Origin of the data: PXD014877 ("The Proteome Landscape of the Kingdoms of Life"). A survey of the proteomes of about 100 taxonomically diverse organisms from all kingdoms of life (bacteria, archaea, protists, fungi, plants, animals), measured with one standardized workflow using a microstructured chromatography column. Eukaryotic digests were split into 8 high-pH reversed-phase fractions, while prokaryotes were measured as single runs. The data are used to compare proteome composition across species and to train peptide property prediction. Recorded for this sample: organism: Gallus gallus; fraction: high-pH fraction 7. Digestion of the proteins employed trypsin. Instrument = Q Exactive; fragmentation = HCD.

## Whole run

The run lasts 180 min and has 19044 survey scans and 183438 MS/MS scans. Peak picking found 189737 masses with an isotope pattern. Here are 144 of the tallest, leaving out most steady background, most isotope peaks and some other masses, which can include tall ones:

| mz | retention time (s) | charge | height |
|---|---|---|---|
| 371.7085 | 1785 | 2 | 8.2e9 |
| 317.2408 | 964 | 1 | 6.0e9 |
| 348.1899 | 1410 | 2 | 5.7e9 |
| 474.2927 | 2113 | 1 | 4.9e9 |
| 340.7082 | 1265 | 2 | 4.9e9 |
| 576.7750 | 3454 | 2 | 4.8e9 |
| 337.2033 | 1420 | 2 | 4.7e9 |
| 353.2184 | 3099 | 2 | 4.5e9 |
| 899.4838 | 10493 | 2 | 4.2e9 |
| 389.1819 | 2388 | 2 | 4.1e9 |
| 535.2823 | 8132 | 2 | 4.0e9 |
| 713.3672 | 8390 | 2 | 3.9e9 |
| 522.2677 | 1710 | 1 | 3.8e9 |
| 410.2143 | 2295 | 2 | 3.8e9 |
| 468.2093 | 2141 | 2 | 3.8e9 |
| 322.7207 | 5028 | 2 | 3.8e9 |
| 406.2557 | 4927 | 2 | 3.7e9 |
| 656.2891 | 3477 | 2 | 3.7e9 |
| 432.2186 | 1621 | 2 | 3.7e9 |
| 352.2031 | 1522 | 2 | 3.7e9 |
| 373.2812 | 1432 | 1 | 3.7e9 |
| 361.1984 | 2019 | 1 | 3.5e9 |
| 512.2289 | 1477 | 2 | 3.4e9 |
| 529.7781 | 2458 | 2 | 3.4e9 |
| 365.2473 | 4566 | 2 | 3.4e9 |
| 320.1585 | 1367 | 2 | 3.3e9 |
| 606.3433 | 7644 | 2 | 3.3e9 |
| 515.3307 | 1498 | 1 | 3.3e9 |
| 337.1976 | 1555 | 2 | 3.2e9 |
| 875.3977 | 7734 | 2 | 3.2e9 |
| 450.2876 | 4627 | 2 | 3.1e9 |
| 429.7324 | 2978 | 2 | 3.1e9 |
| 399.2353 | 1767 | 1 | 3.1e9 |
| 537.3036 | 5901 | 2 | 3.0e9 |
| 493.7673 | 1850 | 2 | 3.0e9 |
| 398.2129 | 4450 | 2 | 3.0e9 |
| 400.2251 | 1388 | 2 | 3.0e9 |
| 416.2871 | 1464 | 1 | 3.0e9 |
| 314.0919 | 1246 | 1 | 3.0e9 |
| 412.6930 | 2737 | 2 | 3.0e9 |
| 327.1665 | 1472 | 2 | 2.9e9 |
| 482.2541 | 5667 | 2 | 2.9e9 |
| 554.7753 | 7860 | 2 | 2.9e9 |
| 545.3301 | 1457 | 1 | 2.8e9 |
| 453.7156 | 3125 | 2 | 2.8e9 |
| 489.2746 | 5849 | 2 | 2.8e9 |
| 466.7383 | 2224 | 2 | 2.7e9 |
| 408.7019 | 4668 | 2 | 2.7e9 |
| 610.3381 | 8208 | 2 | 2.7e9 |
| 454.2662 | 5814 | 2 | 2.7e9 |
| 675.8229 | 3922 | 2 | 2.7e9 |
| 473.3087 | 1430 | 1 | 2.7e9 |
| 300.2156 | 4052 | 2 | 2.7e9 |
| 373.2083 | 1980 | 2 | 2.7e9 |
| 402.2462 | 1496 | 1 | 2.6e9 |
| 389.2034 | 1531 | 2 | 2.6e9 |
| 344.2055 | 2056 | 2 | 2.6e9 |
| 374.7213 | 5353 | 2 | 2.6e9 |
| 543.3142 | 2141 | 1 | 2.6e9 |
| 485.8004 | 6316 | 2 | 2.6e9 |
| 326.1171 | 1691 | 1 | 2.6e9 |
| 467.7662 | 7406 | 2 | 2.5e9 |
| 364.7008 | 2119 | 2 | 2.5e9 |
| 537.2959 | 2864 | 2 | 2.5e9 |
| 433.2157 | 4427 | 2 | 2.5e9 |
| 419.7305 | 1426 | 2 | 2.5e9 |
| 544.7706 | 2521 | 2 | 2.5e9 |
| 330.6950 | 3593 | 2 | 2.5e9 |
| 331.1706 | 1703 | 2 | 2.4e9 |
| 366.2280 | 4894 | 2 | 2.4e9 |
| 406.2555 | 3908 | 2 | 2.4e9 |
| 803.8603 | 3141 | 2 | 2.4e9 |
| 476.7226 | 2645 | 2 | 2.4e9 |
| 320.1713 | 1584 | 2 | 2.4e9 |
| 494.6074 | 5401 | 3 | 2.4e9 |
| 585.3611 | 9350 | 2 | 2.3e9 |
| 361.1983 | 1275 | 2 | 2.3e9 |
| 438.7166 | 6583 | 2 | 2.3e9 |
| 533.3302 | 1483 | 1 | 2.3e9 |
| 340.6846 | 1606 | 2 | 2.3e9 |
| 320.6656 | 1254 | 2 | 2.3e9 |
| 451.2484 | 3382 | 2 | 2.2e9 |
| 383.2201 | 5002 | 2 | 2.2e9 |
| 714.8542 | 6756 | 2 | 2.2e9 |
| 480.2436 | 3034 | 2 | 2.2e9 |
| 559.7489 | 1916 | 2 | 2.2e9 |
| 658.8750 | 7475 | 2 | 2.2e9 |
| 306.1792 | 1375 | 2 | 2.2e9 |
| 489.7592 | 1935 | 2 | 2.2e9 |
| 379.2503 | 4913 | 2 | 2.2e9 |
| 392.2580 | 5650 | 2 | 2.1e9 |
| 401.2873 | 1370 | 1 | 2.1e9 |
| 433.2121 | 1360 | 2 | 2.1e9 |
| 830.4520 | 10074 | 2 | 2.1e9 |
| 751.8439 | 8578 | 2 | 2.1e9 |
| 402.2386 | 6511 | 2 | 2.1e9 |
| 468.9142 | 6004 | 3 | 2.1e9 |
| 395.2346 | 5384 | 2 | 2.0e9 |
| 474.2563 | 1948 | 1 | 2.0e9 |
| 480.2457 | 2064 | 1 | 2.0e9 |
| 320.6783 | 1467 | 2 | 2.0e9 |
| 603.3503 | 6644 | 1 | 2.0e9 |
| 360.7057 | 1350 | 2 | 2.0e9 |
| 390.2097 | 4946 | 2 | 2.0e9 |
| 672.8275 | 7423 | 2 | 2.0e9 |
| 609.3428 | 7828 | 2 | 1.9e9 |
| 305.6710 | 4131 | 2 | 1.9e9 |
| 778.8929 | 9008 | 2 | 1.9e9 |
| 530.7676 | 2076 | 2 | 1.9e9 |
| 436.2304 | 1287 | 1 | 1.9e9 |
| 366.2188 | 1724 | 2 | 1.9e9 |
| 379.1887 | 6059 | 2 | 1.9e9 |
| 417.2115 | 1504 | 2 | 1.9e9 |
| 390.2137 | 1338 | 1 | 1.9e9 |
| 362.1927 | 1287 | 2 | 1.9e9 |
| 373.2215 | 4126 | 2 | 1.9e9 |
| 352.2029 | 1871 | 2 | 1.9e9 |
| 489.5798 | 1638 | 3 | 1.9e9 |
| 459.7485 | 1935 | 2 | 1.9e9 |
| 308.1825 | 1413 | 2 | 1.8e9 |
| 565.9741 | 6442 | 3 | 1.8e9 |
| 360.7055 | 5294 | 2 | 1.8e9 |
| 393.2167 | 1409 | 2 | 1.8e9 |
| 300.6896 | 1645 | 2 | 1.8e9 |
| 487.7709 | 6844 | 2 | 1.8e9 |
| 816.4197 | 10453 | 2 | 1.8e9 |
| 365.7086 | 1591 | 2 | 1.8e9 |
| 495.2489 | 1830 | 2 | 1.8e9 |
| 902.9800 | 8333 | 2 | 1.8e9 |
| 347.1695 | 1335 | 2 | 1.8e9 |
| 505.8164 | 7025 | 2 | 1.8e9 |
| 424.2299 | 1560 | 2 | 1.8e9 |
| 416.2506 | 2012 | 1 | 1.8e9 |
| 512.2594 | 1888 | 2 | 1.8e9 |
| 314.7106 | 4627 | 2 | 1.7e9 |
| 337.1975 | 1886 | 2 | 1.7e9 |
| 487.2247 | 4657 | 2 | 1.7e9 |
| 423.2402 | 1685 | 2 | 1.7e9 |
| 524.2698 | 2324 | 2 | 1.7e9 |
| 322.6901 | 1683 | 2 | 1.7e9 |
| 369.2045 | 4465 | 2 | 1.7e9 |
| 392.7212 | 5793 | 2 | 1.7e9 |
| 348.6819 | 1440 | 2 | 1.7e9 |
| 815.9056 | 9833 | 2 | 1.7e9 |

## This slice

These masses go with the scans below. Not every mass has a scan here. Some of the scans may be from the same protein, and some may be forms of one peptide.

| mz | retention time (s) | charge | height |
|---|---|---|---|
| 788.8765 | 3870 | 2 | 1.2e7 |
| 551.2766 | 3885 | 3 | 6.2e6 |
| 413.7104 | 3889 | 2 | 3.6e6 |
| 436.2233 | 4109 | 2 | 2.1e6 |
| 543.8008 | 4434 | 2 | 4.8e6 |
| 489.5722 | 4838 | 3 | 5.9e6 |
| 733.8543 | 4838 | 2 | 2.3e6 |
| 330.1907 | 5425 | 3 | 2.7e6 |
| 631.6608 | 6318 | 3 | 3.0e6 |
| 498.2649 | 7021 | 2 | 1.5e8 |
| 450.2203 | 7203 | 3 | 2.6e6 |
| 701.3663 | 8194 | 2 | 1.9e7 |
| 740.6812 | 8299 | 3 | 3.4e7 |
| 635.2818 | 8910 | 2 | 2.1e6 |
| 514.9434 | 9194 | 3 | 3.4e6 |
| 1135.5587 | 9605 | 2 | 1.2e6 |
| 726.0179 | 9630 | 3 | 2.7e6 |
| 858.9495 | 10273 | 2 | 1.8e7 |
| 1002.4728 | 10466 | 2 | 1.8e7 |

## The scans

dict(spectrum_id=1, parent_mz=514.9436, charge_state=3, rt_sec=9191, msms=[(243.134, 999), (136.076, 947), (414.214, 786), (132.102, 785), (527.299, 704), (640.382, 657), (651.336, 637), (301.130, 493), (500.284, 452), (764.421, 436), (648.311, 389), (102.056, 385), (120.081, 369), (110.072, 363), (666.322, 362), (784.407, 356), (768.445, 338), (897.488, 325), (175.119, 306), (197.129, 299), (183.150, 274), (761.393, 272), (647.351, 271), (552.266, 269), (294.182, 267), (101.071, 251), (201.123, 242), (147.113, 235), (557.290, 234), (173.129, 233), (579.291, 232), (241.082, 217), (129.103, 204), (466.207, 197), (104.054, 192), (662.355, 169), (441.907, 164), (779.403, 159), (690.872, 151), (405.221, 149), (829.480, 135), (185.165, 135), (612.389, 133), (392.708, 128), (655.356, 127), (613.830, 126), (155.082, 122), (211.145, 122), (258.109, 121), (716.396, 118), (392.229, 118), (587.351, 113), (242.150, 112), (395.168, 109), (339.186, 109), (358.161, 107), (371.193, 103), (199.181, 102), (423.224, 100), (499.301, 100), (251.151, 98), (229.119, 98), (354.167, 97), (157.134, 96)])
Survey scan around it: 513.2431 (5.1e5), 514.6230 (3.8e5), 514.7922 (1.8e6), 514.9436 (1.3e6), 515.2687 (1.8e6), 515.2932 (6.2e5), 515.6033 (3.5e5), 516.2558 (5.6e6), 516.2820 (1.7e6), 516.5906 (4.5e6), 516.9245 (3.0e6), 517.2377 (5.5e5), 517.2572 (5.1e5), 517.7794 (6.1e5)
Peaks accounted for: 101.071: a_2+; 102.056: E immonium; 110.072: H immonium; 120.081: F immonium; 129.103: y_1-H2O+; 147.113: y_1+; 294.182: y_2+; 358.161: internal VEE; 395.168: b_4+; 423.224: y_3+; 466.207: b_5+; 552.266: y_4+; 579.291: b_6+; 648.311: b_7-H2O+; 651.336: y_5+; 666.322: b_7+; 761.393: b_8-H2O+; 764.421: y_6+; 779.403: b_8+
Proposed peptide: AGHEALSIIVEEFK (99%)
Source protein: Coiled-coil domain containing 91 (CCDC91, A0A8V0ZMP6)

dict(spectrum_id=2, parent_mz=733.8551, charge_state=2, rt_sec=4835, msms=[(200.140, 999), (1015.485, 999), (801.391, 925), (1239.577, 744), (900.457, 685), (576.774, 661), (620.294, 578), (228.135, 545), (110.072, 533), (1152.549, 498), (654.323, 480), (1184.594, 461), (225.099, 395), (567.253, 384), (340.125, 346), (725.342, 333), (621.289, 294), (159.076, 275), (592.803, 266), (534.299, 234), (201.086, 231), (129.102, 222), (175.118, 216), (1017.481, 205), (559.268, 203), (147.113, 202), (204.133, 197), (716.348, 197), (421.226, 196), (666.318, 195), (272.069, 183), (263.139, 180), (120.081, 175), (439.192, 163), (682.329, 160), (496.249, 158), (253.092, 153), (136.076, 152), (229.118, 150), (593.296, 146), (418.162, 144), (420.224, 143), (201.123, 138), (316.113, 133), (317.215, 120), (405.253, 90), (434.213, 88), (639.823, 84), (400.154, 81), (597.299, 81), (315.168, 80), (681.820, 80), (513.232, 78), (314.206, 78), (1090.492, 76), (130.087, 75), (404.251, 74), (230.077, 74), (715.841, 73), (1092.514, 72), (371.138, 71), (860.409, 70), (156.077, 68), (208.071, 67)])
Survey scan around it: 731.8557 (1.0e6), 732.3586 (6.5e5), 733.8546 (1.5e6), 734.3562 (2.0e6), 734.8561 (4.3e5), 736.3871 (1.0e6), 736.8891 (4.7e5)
Peaks accounted for: 110.072: H immonium; 120.081: F immonium; 136.076: Y immonium; 159.076: internal GT; 175.118: y_1+; 200.140: a_2+; 201.123: internal IS; 225.099: internal SH; 228.135: b_2+; 253.092: internal HD; 315.168: b_3+; 340.125: internal SHD; 434.213: b_4-H2O+; 439.192: internal SHDV; 496.249: y_4+; 567.253: b_5+; 576.774: y_10++; 597.299: y_5+; 620.294: y_11++; 654.323: y_6+; 666.318: b_6+; 725.342: precursor-NH3++; 801.391: y_7+; 900.457: y_8+; 1015.485: y_9+; 1152.549: y_10+; 1239.577: y_11+
Proposed peptide: NISHDVFGTTYGR (99%)
Source protein: Ribosome production factor 2 homolog (RPF2, A0A1D5PVA3)

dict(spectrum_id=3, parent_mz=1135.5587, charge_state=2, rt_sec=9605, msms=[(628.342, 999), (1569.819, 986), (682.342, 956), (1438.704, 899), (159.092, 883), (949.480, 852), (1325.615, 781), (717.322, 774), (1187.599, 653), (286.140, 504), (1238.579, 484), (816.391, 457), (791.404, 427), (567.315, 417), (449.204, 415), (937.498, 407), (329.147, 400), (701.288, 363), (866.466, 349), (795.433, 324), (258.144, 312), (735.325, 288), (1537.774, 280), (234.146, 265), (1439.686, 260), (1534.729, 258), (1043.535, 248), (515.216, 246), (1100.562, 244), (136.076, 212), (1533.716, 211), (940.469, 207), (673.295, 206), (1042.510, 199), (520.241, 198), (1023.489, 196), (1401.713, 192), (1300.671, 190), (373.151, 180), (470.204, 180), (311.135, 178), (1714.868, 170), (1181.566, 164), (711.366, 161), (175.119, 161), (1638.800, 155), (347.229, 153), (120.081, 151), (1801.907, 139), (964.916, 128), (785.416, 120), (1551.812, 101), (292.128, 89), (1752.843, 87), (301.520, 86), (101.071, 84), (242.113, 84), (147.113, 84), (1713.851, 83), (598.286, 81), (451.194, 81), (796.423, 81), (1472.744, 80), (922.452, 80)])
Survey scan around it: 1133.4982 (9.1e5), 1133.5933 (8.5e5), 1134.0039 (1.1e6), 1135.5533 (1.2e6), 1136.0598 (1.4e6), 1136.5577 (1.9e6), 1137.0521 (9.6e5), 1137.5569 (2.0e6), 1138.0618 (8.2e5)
Peaks accounted for: 136.076: Y immonium; 147.113: y_1+; 159.092: W immonium; 234.146: y_2+; 242.113: internal PSG; 286.140: internal LDG; 329.147: internal PSGS; 347.229: y_3+; 373.151: b_3+; 449.204: internal LDGY; 470.204: b_4+; 567.315: y_5+; 673.295: a_7+; 682.342: y_6+; 701.288: b_7+; 785.416: y_15++; 795.433: y_7+; 866.466: y_8+; 937.498: y_9+; 940.469: y_19-H2O++; 949.480: y_19++; 1042.510: y_20++; 1100.562: y_10+; 1187.599: y_11+; 1300.671: y_12+; 1401.713: y_13+; 1551.812: y_15-H2O+; 1569.819: y_15+; 1713.851: y_17+; 1714.868: y_17+ 13C
Proposed peptide: ADWPSGSPATISYAALDGYLSK (90%)
Source protein: YKT6 v-SNARE homolog (S. cerevisiae) (YKT6, A0A1D5PH43)

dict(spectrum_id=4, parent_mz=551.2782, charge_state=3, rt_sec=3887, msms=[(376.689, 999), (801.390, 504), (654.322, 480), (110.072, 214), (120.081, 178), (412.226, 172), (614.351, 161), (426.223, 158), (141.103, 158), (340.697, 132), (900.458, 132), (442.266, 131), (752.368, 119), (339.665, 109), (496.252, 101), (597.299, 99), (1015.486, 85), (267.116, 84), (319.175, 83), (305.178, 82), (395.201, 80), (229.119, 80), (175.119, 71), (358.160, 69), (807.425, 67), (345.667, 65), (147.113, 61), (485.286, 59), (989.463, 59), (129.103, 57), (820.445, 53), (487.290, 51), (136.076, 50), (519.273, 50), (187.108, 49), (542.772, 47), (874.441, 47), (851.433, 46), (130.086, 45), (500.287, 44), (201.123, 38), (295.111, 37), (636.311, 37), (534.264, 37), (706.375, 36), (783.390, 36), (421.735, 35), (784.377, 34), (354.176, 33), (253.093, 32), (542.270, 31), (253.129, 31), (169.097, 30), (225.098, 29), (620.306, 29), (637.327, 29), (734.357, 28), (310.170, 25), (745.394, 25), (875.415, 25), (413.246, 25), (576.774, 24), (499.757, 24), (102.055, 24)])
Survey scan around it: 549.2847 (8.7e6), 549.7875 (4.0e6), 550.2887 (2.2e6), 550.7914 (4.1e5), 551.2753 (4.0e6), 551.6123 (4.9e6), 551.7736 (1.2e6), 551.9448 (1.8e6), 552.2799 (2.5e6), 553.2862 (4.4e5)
Peaks accounted for: 110.072: H immonium; 120.081: F immonium; 136.076: Y immonium; 175.119: y_1+; 201.123: internal IS; 225.098: internal SH; 253.093: internal HD; 310.170: b_5-H2O++; 319.175: b_5++; 376.689: b_6++; 395.201: y_3+; 426.223: b_7++; 496.252: y_4+; 499.757: b_8++; 500.287: b_4+; 576.774: y_10++; 597.299: y_5+; 636.311: y_6-H2O+; 654.322: y_6+; 734.357: b_6-H2O+; 752.368: b_6+; 801.390: y_7+; 851.433: b_7+; 900.458: y_8+; 1015.486: y_9+
Proposed peptide: K[+57.0215]NISHDVFGTTYGR (45%) or [+57.0215]-KNISHDVFGTTYGR (30%)
Positional isomers that this scan does not fully resolve.
Source protein: Ribosome production factor 2 homolog (RPF2, A0A1D5PVA3), if the peptide is right

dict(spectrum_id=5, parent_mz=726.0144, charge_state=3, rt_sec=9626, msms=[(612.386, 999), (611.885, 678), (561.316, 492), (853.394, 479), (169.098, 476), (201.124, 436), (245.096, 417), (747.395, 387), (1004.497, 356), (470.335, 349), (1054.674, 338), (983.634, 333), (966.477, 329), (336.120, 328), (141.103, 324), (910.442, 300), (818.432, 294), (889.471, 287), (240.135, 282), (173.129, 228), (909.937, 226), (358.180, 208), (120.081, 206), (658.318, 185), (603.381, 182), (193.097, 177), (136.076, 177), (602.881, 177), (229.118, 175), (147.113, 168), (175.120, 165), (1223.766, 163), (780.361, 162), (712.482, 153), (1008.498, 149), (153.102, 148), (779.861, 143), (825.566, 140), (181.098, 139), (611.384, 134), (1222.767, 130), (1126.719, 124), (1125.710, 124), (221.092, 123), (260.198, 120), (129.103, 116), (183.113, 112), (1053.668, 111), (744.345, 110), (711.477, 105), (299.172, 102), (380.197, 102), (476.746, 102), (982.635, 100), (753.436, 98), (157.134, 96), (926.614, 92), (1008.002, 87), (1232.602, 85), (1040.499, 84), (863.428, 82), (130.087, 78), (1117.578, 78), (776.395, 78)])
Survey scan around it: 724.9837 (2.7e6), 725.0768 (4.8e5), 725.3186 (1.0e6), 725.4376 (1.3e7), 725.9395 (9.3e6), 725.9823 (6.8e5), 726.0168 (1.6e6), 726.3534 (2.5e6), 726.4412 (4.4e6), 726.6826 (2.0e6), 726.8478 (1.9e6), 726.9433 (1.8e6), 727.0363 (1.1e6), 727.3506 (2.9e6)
Peaks accounted for: 120.081: F immonium; 136.076: Y immonium; 175.120: y_1+; 181.098: b_2-CH4SO+; 245.096: b_2+; 358.180: b_3+; 476.746: y_7++; 658.318: y_10++; 744.345: y_12++; 779.861: y_13++; 780.361: y_13++ 13C; 853.394: y_14++; 909.937: y_15++; 910.442: y_15++ 13C; 966.477: y_16++
Proposed peptide: PM[+15.9949]LIFAGDTFDLSEEYRR (90%)
Source protein: Ribosome production factor 2 homolog (RPF2, A0A1D5PVA3)

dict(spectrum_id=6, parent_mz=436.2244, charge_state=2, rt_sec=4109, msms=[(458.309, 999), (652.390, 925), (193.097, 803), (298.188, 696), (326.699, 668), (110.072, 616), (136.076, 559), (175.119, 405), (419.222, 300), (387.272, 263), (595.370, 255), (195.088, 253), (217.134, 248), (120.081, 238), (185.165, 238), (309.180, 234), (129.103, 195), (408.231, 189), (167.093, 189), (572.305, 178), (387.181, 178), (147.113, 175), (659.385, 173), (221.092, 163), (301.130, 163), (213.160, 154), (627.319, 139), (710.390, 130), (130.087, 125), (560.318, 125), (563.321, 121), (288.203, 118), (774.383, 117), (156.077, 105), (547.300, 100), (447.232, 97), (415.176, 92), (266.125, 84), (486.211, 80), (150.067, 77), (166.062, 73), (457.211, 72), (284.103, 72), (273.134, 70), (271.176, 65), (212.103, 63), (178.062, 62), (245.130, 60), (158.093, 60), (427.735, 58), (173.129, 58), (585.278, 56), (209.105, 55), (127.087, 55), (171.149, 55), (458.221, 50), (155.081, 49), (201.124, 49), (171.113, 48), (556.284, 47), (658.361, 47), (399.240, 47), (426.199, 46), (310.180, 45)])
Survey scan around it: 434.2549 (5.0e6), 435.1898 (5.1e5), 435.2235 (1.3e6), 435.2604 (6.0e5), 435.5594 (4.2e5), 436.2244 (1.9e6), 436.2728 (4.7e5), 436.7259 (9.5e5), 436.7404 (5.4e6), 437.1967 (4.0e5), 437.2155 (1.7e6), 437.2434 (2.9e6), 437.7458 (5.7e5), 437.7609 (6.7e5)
Peaks accounted for: 120.081: F immonium; 129.103: y_1-H2O+; 130.087: y_1-NH3+; 136.076: Y immonium; 147.113: y_1+; 217.134: a_2+; 245.130: b_2+; 310.180: y_2+; 457.211: y_3+; 556.284: y_4+; 563.321: y_5-CH4SO+; 627.319: y_5+; 710.390: y_6-CH4SO+; 774.383: y_6+
Proposed peptide: PFAVM[+15.9949]YK (90%)
Source protein: Ribosome production factor 2 homolog (RPF2, A0A1D5PVA3)

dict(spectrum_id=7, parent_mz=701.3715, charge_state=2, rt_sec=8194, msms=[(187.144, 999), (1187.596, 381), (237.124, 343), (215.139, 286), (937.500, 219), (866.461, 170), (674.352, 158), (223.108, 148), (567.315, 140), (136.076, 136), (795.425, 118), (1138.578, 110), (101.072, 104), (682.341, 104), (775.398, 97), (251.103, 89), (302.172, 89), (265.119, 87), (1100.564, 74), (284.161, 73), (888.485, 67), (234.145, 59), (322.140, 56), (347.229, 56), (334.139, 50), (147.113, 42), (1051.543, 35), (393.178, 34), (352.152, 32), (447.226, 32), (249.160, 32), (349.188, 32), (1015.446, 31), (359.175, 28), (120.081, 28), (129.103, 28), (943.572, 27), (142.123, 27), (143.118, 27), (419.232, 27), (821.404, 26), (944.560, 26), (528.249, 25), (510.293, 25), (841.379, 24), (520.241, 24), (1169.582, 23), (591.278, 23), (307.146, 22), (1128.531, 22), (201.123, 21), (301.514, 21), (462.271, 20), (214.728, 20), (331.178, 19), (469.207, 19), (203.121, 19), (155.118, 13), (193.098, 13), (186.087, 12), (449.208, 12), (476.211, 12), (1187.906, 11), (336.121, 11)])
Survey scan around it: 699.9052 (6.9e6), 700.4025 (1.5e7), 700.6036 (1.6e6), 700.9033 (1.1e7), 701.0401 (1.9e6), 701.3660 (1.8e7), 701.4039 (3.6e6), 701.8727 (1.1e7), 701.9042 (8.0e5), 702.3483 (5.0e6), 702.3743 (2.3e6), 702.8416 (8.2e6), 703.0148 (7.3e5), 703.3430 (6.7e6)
Relative to scan 3, this peptide measures about 868.37 Da lighter. Recurring here: scan 3's y_3+, y_5+, y_6+, y_7+, y_8+, y_9+, y_10+ and y_11+.
Peaks accounted for: 129.103: y_1-H2O+; 136.076: Y immonium; 147.113: y_1+; 187.144: a_2+; 201.123: internal IS; 215.139: b_2+; 223.108: internal SY-CO; 234.145: y_2+; 251.103: internal SY; 284.161: b_3-H2O+; 302.172: b_3+; 322.140: internal SYA; 336.121: internal DGY; 347.229: y_3+; 393.178: internal SYAA; 419.232: internal YAAL; 447.226: b_4-H2O+; 510.293: y_4+; 567.315: y_5+; 682.341: y_6+; 795.425: y_7+; 866.461: y_8+; 937.500: y_9+; 1100.564: y_10+; 1169.582: y_11-H2O+; 1187.596: y_11+
Proposed peptide: TISYAALDGYLSK (90%)
Source protein: YKT6 v-SNARE homolog (S. cerevisiae) (YKT6, A0A1D5PH43)

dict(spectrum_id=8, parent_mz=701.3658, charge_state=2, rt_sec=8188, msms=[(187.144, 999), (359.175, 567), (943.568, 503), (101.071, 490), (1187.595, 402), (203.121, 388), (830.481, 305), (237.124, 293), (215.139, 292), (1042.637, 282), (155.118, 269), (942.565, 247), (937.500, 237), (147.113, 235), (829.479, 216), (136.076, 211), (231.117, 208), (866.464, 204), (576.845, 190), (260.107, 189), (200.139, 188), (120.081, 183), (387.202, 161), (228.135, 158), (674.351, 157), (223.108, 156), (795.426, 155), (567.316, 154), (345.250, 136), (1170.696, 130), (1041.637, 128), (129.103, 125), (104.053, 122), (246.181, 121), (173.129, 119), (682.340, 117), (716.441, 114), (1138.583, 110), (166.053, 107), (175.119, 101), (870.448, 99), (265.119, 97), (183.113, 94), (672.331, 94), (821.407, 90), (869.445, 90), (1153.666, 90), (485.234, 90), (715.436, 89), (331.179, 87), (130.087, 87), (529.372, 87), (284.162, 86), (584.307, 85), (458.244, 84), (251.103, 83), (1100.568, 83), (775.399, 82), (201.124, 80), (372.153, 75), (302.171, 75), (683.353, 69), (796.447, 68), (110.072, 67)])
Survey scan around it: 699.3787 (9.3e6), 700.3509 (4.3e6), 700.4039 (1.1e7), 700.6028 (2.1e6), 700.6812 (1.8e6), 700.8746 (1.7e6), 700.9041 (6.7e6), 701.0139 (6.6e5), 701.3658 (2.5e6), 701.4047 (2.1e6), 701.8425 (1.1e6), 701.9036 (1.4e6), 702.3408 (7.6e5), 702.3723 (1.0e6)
Same precursor as scan 7 and at about the same time. Shared peaks include scan 7's y_1+, y_5+, y_6+, y_7+, y_8+, y_9+, y_10+ and y_11+.
Peaks accounted for: 129.103: y_1-H2O+; 130.087: y_1-NH3+; 136.076: Y immonium; 147.113: y_1+; 187.144: a_2+; 215.139: b_2+; 284.162: b_3-H2O+; 302.171: b_3+; 567.316: y_5+; 682.340: y_6+; 795.426: y_7+; 866.464: y_8+; 937.500: y_9+; 1100.568: y_10+; 1187.595: y_11+
Proposed peptide: TISYAALDGYLSK (99%)
Source protein: YKT6 v-SNARE homolog (S. cerevisiae) (YKT6, A0A1D5PH43)

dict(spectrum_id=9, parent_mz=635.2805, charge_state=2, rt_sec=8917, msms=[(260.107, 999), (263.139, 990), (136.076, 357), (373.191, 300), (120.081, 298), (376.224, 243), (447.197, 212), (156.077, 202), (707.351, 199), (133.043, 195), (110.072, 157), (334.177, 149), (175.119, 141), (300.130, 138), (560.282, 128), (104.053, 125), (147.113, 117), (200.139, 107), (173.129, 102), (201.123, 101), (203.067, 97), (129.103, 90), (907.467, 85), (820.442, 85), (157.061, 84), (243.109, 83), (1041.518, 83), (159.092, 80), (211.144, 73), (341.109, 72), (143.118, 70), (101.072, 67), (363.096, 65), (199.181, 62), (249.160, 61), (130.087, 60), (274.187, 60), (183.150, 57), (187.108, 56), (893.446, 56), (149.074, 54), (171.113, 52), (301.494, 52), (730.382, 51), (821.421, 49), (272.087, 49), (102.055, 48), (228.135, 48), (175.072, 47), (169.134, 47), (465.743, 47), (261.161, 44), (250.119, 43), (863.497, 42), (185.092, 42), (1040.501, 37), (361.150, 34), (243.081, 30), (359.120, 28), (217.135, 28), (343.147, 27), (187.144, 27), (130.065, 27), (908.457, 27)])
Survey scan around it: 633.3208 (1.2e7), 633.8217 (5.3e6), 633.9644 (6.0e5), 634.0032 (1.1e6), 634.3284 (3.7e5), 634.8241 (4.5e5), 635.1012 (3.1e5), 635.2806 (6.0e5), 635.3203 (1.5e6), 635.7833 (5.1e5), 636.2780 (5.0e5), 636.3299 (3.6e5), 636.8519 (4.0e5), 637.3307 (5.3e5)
Peaks accounted for: 110.072: H immonium; 120.081: F immonium; 133.043: C(cam) immonium; 156.077: y_1+; 175.072: a_2+; 203.067: b_2+; 243.109: y_2+; 300.130: y_3+; 363.096: b_3+; 447.197: y_4+; 560.282: y_5+; 707.351: y_6+; 820.442: y_7+; 907.467: y_8+
Proposed peptide: SDC[+57.0215]SLFLFGSH (99%)
Source protein: Ribosome production factor 2 homolog (RPF2, A0A1D5PVA3)

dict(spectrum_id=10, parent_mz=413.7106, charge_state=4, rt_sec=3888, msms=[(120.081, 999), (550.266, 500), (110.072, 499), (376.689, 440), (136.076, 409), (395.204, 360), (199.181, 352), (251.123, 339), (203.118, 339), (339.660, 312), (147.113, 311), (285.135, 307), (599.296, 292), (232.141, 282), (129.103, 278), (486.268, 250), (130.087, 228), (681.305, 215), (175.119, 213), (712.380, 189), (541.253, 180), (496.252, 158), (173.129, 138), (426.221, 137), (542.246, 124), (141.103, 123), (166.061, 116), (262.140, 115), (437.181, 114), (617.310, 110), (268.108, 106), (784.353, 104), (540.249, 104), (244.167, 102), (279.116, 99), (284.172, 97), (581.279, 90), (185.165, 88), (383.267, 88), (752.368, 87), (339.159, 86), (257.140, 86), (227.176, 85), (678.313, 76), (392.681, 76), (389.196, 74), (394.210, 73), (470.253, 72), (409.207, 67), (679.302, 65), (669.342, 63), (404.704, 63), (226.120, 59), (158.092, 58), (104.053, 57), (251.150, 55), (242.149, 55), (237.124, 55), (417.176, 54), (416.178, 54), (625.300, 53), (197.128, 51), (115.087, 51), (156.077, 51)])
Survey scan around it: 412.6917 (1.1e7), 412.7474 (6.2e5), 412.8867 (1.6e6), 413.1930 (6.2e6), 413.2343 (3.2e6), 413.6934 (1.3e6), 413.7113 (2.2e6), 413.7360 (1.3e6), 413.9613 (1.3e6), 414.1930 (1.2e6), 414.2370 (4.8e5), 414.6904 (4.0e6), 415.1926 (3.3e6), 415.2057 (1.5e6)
Peaks accounted for: 110.072: H immonium; 120.081: F immonium; 136.076: Y immonium; 158.092: y_1-NH3+; 175.119: y_1+; 226.120: b_2-NH3+; 232.141: y_2+; 376.689: b_6++; 392.681: y_7-NH3++; 395.204: y_3+; 409.207: precursor-H2O++++; 426.221: b_7++; 496.252: y_4+; 752.368: b_6+
Proposed peptide: KNISH[+57.0215]DVFGTTYGR (35%)
Source protein: Ribosome production factor 2 homolog (RPF2, A0A1D5PVA3), if the peptide is right

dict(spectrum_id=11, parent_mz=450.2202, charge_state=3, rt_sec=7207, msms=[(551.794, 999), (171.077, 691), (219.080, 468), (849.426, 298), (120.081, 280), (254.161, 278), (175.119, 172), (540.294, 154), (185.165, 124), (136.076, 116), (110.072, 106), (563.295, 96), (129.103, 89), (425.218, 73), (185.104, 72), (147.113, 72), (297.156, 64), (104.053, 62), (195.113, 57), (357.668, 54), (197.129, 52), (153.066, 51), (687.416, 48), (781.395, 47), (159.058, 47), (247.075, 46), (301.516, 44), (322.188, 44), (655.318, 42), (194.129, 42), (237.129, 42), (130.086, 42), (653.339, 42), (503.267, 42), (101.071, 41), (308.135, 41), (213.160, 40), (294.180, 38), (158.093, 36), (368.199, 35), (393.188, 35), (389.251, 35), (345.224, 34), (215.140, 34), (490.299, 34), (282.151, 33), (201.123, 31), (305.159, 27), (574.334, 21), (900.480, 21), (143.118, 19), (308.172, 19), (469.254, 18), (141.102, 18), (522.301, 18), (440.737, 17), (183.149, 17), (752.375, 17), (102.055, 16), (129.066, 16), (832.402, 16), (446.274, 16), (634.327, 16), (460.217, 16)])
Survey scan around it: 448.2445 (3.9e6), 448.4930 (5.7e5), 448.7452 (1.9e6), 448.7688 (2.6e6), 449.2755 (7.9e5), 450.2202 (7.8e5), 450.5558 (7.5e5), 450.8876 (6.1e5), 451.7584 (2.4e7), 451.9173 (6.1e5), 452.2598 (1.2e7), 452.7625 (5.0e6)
Peaks accounted for: 104.053: M immonium; 120.081: F immonium; 158.093: y_1-NH3+; 175.119: y_1+; 195.113: internal PP; 219.080: a_2+; 247.075: b_2+; 254.161: internal PR; 305.159: y_2-NH3+; 322.188: y_2+; 368.199: y_9+++; 425.218: y_7++; 469.254: y_3+; 503.267: y_8++; 540.294: y_4+; 551.794: y_9++; 563.295: internal PRPPD; 634.327: internal PRPPDA; 655.318: y_5+; 752.375: y_6+; 832.402: y_7-NH3+; 849.426: y_7+
Proposed peptide: DMPRPPDAFFR (99%)
Source protein: Acyl-CoA binding domain containing 4 (ACBD4, A0A8V0ZY99)

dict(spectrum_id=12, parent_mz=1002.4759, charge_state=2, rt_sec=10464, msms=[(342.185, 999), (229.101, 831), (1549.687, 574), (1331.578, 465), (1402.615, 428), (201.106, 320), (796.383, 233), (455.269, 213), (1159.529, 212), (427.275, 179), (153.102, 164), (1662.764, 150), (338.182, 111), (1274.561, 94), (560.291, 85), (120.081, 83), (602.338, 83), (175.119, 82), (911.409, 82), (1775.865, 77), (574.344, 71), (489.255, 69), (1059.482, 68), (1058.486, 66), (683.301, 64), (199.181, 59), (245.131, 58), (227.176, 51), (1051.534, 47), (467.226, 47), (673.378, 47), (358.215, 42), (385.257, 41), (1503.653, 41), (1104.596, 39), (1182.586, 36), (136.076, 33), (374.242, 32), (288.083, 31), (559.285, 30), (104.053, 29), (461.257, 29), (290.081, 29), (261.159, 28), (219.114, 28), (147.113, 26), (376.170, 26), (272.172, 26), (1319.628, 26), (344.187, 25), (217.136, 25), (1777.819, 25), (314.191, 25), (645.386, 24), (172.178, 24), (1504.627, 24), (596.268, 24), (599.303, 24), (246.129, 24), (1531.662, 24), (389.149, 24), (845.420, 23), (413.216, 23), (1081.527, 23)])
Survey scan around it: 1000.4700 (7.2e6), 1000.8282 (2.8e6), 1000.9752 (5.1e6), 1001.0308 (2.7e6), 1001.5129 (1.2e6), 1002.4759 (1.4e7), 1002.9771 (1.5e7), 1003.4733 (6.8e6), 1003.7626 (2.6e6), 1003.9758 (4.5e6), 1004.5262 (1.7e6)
Peaks accounted for: 104.053: M immonium; 120.081: F immonium; 136.076: Y immonium; 175.119: y_1+; 199.181: internal LI-CO; 201.106: a_2+; 217.136: internal ML-CO; 219.114: internal FA; 227.176: internal LI; 229.101: b_2+; 245.131: internal ML; 261.159: internal IF; 314.191: a_3+; 338.182: y_2+; 342.185: b_3+; 358.215: internal MLI; 374.242: internal LIF; 427.275: a_4+; 455.269: b_4+; 467.226: y_3+; 574.344: a_5+; 596.268: y_4+; 602.338: b_5+; 673.378: b_6+; 683.301: y_5+; 796.383: y_6+; 845.420: b_8+; 911.409: y_7+; 1058.486: y_8+; 1059.482: y_8+ 13C; 1159.529: y_9+; 1274.561: y_10+; 1331.578: y_11+; 1402.615: y_12+; 1531.662: y_13-H2O+; 1549.687: y_13+; 1662.764: y_14+; 1775.865: y_15+
Proposed peptide: PMLIFAGDTFDLSEEYR (99%)
Source protein: Ribosome production factor 2 homolog (RPF2, A0A1D5PVA3)

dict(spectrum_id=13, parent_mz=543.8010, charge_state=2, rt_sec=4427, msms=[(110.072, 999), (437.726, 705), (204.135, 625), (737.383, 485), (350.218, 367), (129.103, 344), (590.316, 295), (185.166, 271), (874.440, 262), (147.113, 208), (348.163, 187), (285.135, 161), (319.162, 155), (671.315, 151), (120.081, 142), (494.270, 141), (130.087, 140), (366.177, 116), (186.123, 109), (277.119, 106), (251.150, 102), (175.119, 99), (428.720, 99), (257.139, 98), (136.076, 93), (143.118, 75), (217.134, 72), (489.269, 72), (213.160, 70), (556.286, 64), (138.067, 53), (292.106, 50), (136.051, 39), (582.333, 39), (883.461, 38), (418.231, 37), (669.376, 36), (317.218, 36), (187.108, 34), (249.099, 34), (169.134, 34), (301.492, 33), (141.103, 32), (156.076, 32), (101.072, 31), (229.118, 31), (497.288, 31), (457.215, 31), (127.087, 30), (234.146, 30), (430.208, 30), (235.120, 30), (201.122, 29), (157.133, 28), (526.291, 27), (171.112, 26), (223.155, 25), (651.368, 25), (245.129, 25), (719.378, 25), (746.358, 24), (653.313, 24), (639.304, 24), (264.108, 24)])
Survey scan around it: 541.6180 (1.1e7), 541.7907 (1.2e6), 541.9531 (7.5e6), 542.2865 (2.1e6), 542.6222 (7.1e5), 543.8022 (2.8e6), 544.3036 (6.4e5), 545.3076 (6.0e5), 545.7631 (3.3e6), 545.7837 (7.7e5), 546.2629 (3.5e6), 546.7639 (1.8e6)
Peaks accounted for: 110.072: H immonium; 120.081: F immonium; 129.103: y_1-H2O+; 130.087: y_1-NH3+; 143.118: internal AV-CO; 147.113: y_1+; 171.112: internal AV; 185.166: a_2+; 186.123: y_2-H2O+; 187.108: y_2-NH3+; 204.135: y_2+; 213.160: b_2+; 223.155: internal LH-CO; 251.150: internal LH; 257.139: internal HF-CO; 285.135: internal HF; 319.162: y_3+; 350.218: b_3+; 418.231: y_4+; 428.720: y_8-H2O++; 437.726: y_8++; 489.269: y_5+; 494.270: y_9++; 497.288: b_4+; 590.316: y_6+; 651.368: b_6-H2O+; 669.376: b_6+; 719.378: y_7-H2O+; 737.383: y_7+; 874.440: y_8+; 883.461: b_8+
Proposed peptide: VLHFTAVDGK (99%)
Source protein: Ribosome production factor 2 homolog (RPF2, A0A1D5PVA3)

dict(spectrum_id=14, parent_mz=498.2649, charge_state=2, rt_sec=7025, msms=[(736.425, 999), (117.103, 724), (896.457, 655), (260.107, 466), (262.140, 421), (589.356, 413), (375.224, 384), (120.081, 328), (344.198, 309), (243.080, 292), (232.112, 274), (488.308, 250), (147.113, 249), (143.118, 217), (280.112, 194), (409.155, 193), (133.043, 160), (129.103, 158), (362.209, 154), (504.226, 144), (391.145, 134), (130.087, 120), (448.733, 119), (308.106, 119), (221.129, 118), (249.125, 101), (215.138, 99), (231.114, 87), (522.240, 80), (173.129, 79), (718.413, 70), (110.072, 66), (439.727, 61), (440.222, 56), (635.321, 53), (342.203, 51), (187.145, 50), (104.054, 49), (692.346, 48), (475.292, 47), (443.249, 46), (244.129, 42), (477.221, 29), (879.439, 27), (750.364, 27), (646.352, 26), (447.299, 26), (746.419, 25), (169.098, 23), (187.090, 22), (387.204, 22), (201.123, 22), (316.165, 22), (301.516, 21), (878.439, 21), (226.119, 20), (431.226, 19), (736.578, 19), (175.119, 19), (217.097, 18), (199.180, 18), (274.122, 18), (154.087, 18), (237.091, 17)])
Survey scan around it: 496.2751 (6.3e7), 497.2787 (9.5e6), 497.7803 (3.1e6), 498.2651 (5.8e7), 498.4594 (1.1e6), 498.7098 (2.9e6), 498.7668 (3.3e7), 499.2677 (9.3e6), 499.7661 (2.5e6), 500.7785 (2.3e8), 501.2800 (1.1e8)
Peaks accounted for: 120.081: F immonium; 129.103: y_1-H2O+; 130.087: y_1-NH3+; 133.043: C(cam) immonium; 147.113: y_1+; 187.145: internal TL-CO; 215.138: internal TL; 221.129: internal FT-CO; 231.114: internal FT-H2O; 232.112: a_2+; 244.129: y_2-H2O+; 249.125: internal FT; 260.107: b_2+; 262.140: y_2+; 280.112: internal C[+57.0215]F-CO; 308.106: internal C[+57.0215]F; 342.203: internal LLD; 344.198: internal FTL-H2O; 362.209: internal FTL; 375.224: y_3+; 391.145: internal C[+57.0215]FT-H2O; 409.155: internal C[+57.0215]FT; 439.727: y_7-H2O++; 440.222: y_7-NH3++; 443.249: internal TLLD; 448.733: y_7++; 475.292: internal FTLL; 488.308: y_4+; 522.240: internal C[+57.0215]FTL; 589.356: y_5+; 718.413: y_6-H2O+; 736.425: y_6+; 878.439: y_7-H2O+; 896.457: y_7+
Proposed peptide: VC[+57.0215]FTLLDK (99%)
Source protein: YKT6 v-SNARE homolog (S. cerevisiae) (YKT6, A0A1D5PH43)

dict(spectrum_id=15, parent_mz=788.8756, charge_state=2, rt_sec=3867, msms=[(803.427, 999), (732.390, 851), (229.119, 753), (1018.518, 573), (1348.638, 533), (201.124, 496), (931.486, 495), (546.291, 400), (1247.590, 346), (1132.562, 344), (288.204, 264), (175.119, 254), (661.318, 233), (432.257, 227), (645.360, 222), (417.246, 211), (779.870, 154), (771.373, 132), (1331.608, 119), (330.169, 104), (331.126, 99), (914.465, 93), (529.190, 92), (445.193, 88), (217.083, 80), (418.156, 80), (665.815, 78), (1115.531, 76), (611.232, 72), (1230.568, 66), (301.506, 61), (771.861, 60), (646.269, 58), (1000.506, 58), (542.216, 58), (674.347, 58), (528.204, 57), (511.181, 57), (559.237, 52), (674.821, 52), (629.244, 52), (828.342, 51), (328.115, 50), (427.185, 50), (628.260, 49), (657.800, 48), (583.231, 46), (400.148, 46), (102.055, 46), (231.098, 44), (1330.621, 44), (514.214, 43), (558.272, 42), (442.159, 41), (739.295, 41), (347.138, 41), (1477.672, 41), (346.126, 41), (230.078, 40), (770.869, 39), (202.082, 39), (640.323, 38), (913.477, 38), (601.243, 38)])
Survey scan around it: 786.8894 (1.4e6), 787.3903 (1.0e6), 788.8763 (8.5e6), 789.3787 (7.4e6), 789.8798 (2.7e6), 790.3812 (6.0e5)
Peaks accounted for: 102.055: E immonium; 175.119: y_1+; 201.124: a_2+; 202.082: internal NS; 217.083: internal TD; 229.119: b_2+; 230.078: internal DN; 231.098: internal ET; 288.204: y_2+; 328.115: internal ETD-H2O; 330.169: b_3+; 331.126: internal TDN; 346.126: internal ETD; 417.246: y_3+; 418.156: internal TDNS; 427.185: b_4-H2O+; 445.193: b_4+; 542.216: b_5-NH3+; 546.291: y_4+; 558.272: y_10-NH3++; 559.237: b_5+; 628.260: b_6-H2O+; 629.244: b_6-NH3+; 645.360: y_5+; 646.269: b_6+; 665.815: y_12-H2O++; 674.821: y_12++; 732.390: y_6+; 779.870: precursor-H2O++; 803.427: y_7+; 828.342: b_8-NH3+; 913.477: y_8-H2O+; 914.465: y_8-NH3+; 931.486: y_8+; 1000.506: y_9-H2O+; 1018.518: y_9+; 1115.531: y_10-NH3+; 1132.562: y_10+; 1230.568: y_11-NH3+; 1247.590: y_11+; 1330.621: y_12-H2O+; 1331.608: y_12-NH3+; 1348.638: y_12+; 1477.672: y_13+
Proposed peptide: VETDNSQASVEELR (99%)
Source protein: CD2 associated protein (CD2AP, A0A8V0XTU4)

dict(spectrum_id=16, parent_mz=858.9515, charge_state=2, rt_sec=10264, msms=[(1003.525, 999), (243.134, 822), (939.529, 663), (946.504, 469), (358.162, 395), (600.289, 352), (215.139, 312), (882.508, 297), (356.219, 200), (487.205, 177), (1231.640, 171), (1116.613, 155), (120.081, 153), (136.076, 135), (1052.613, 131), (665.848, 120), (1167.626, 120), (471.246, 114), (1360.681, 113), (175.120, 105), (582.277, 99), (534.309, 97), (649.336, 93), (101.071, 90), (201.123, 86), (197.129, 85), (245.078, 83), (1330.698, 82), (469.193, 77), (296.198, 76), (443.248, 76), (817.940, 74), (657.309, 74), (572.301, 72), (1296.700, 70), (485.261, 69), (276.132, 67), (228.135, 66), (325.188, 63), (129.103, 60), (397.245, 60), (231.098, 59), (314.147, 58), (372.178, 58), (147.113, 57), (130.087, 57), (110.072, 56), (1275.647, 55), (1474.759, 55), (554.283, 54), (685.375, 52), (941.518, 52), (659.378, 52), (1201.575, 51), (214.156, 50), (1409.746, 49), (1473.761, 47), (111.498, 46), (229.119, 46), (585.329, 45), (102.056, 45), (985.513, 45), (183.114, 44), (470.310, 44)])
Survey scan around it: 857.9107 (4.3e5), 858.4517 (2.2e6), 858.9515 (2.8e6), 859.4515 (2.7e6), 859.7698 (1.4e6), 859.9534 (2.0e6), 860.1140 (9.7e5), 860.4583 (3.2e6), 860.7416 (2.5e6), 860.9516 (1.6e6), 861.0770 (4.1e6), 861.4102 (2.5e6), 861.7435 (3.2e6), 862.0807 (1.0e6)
Peaks accounted for: 102.056: E immonium; 175.120: y_1+; 183.114: internal SL-H2O; 201.123: internal SL; 215.139: a_2+; 229.119: internal DI; 243.134: b_2+; 245.078: internal ED; 356.219: b_3+; 358.162: internal LED; 372.178: internal ELE; 470.310: y_4-CH4SO+; 471.246: internal LEDI; 485.261: b_4+; 487.205: internal ELED; 534.309: y_4+; 582.277: b_5-H2O+; 600.289: b_5+; 649.336: y_5+; 882.508: y_8-CH4SO+; 939.529: y_9-CH4SO+; 946.504: y_8+; 985.513: y_9-H2O+; 1003.525: y_9+; 1052.613: y_10-CH4SO+; 1116.613: y_10+; 1231.640: y_11+; 1360.681: y_12+; 1473.761: y_13+; 1474.759: y_13+ 13C
Proposed peptide: IELEDIGPSLDLVM[+15.9949]R isolated at M+1 (99%)
Source protein: Ribosome production factor 2 homolog (RPF2, A0A1D5PVA3)

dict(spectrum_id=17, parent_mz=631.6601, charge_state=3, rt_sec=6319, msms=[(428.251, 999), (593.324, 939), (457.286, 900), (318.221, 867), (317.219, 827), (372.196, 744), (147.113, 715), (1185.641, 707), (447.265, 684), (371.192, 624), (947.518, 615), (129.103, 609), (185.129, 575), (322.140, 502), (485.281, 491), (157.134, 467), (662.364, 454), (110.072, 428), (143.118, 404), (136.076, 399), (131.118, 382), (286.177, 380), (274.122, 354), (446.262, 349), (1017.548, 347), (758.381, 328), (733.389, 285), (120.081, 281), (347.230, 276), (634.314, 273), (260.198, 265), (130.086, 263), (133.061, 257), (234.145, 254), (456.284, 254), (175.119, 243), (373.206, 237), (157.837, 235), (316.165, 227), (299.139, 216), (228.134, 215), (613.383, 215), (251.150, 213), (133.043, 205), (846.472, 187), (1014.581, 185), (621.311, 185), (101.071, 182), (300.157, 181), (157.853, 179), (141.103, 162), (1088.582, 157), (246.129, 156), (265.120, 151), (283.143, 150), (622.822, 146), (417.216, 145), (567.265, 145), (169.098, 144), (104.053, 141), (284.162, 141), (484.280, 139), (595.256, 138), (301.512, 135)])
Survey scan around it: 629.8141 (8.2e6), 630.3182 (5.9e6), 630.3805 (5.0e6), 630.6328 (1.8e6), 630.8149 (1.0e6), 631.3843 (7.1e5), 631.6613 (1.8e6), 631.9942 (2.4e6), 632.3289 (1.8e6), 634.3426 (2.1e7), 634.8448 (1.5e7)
Peaks accounted for: 101.071: Q immonium; 110.072: H immonium; 129.103: y_1-H2O+; 130.086: y_1-NH3+; 133.043: C(cam) immonium; 136.076: Y immonium; 147.113: y_1+; 228.134: internal GGI; 234.145: y_2+; 246.129: a_2+; 274.122: b_2+; 283.143: internal PAGG; 322.140: internal TYG; 428.251: y_4+; 593.324: y_12++; 595.256: b_5+; 662.364: y_6+; 1017.548: y_10+; 1088.582: y_11+; 1185.641: y_12+
Proposed peptide: IC[+57.0215]TYGLPAGGIQPHPPSK (99%)
Source protein: CD2 associated protein (CD2AP, A0A8V0XTU4)

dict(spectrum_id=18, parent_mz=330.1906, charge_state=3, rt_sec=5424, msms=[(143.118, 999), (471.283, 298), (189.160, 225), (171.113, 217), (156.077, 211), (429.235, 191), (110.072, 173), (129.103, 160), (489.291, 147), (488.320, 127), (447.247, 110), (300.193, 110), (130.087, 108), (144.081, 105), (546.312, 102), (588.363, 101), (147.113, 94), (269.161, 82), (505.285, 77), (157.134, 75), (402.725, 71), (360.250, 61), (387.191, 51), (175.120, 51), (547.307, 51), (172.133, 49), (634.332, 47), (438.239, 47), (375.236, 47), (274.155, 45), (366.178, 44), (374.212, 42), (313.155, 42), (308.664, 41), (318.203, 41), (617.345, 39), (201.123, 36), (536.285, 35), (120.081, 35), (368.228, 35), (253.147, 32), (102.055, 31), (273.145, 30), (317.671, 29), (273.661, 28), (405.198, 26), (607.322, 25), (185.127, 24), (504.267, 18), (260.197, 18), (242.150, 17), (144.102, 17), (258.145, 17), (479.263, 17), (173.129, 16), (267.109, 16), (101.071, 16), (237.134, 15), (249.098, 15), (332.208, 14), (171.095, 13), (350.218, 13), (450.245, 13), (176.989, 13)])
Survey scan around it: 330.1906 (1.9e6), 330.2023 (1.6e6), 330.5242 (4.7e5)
Peaks accounted for: 102.055: E immonium; 110.072: H immonium; 156.077: y_1+; 157.134: a_2+; 185.127: b_2+; 242.150: b_3+; 253.147: y_4++; 269.161: y_2+; 308.664: y_5-H2O++; 317.671: y_5++; 350.218: y_3-H2O+; 366.178: internal EHV; 368.228: y_3+; 374.212: y_6++; 402.725: y_7++; 429.235: y_8-H2O++; 438.239: y_8++; 479.263: internal LEHV; 505.285: y_4+; 634.332: y_5+
Proposed peptide: LAGLEHVLH (99%)
Source protein: Ribosome production factor 2 homolog (RPF2, A0A1D5PVA3)

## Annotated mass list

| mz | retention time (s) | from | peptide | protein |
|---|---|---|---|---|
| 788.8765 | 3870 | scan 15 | VETDNSQASVEELR | CD2AP |
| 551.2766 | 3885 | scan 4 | K[+57.0215]NISHDVFGTTYGR (only a guess) | RPF2, if the peptide is right |
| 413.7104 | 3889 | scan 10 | KNISH[+57.0215]DVFGTTYGR (only a guess) | RPF2, if the peptide is right |
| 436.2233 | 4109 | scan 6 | PFAVM[+15.9949]YK | RPF2 |
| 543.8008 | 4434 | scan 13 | VLHFTAVDGK | RPF2 |
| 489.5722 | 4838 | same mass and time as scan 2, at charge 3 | NISHDVFGTTYGR | RPF2 |
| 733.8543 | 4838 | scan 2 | NISHDVFGTTYGR | RPF2 |
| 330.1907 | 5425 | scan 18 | LAGLEHVLH | RPF2 |
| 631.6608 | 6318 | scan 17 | IC[+57.0215]TYGLPAGGIQPHPPSK | CD2AP |
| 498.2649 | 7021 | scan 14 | VC[+57.0215]FTLLDK | YKT6 |
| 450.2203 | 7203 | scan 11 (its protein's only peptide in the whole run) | DMPRPPDAFFR | ACBD4 (rests on one peptide) |
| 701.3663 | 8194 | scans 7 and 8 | TISYAALDGYLSK | YKT6 |
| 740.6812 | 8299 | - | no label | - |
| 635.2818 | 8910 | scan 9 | SDC[+57.0215]SLFLFGSH | RPF2 |
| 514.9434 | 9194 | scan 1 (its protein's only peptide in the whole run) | AGHEALSIIVEEFK | CCDC91 (rests on one peptide) |
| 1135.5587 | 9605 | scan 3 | ADWPSGSPATISYAALDGYLSK | YKT6 |
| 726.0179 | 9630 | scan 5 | PM[+15.9949]LIFAGDTFDLSEEYRR | RPF2 |
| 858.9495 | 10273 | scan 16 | IELEDIGPSLDLVM[+15.9949]R isolated at M+1 | RPF2 |
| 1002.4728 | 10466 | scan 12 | PMLIFAGDTFDLSEEYR | RPF2 |

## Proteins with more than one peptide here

- Scans 2, 5, 6, 9, 12, 13, 16 and 18: 8 peptides of Ribosome production factor 2 homolog (RPF2, A0A1D5PVA3). These scans cover residues 58-64, 85-95, 141-158, 177-192, 212-226 and 253-265 of its 306 residues. Scans 4 and 10 may belong here too.
- Scans 3, 7, 8 and 14: 3 peptides of YKT6 v-SNARE homolog (S. cerevisiae) (YKT6, A0A1D5PH43). These scans cover residues 89-96 and 108-129 of its 198 residues.
- Scans 15 and 17: 2 peptides of CD2 associated protein (CD2AP, A0A8V0XTU4). These scans cover residues 153-170 and 649-662 of its 714 residues.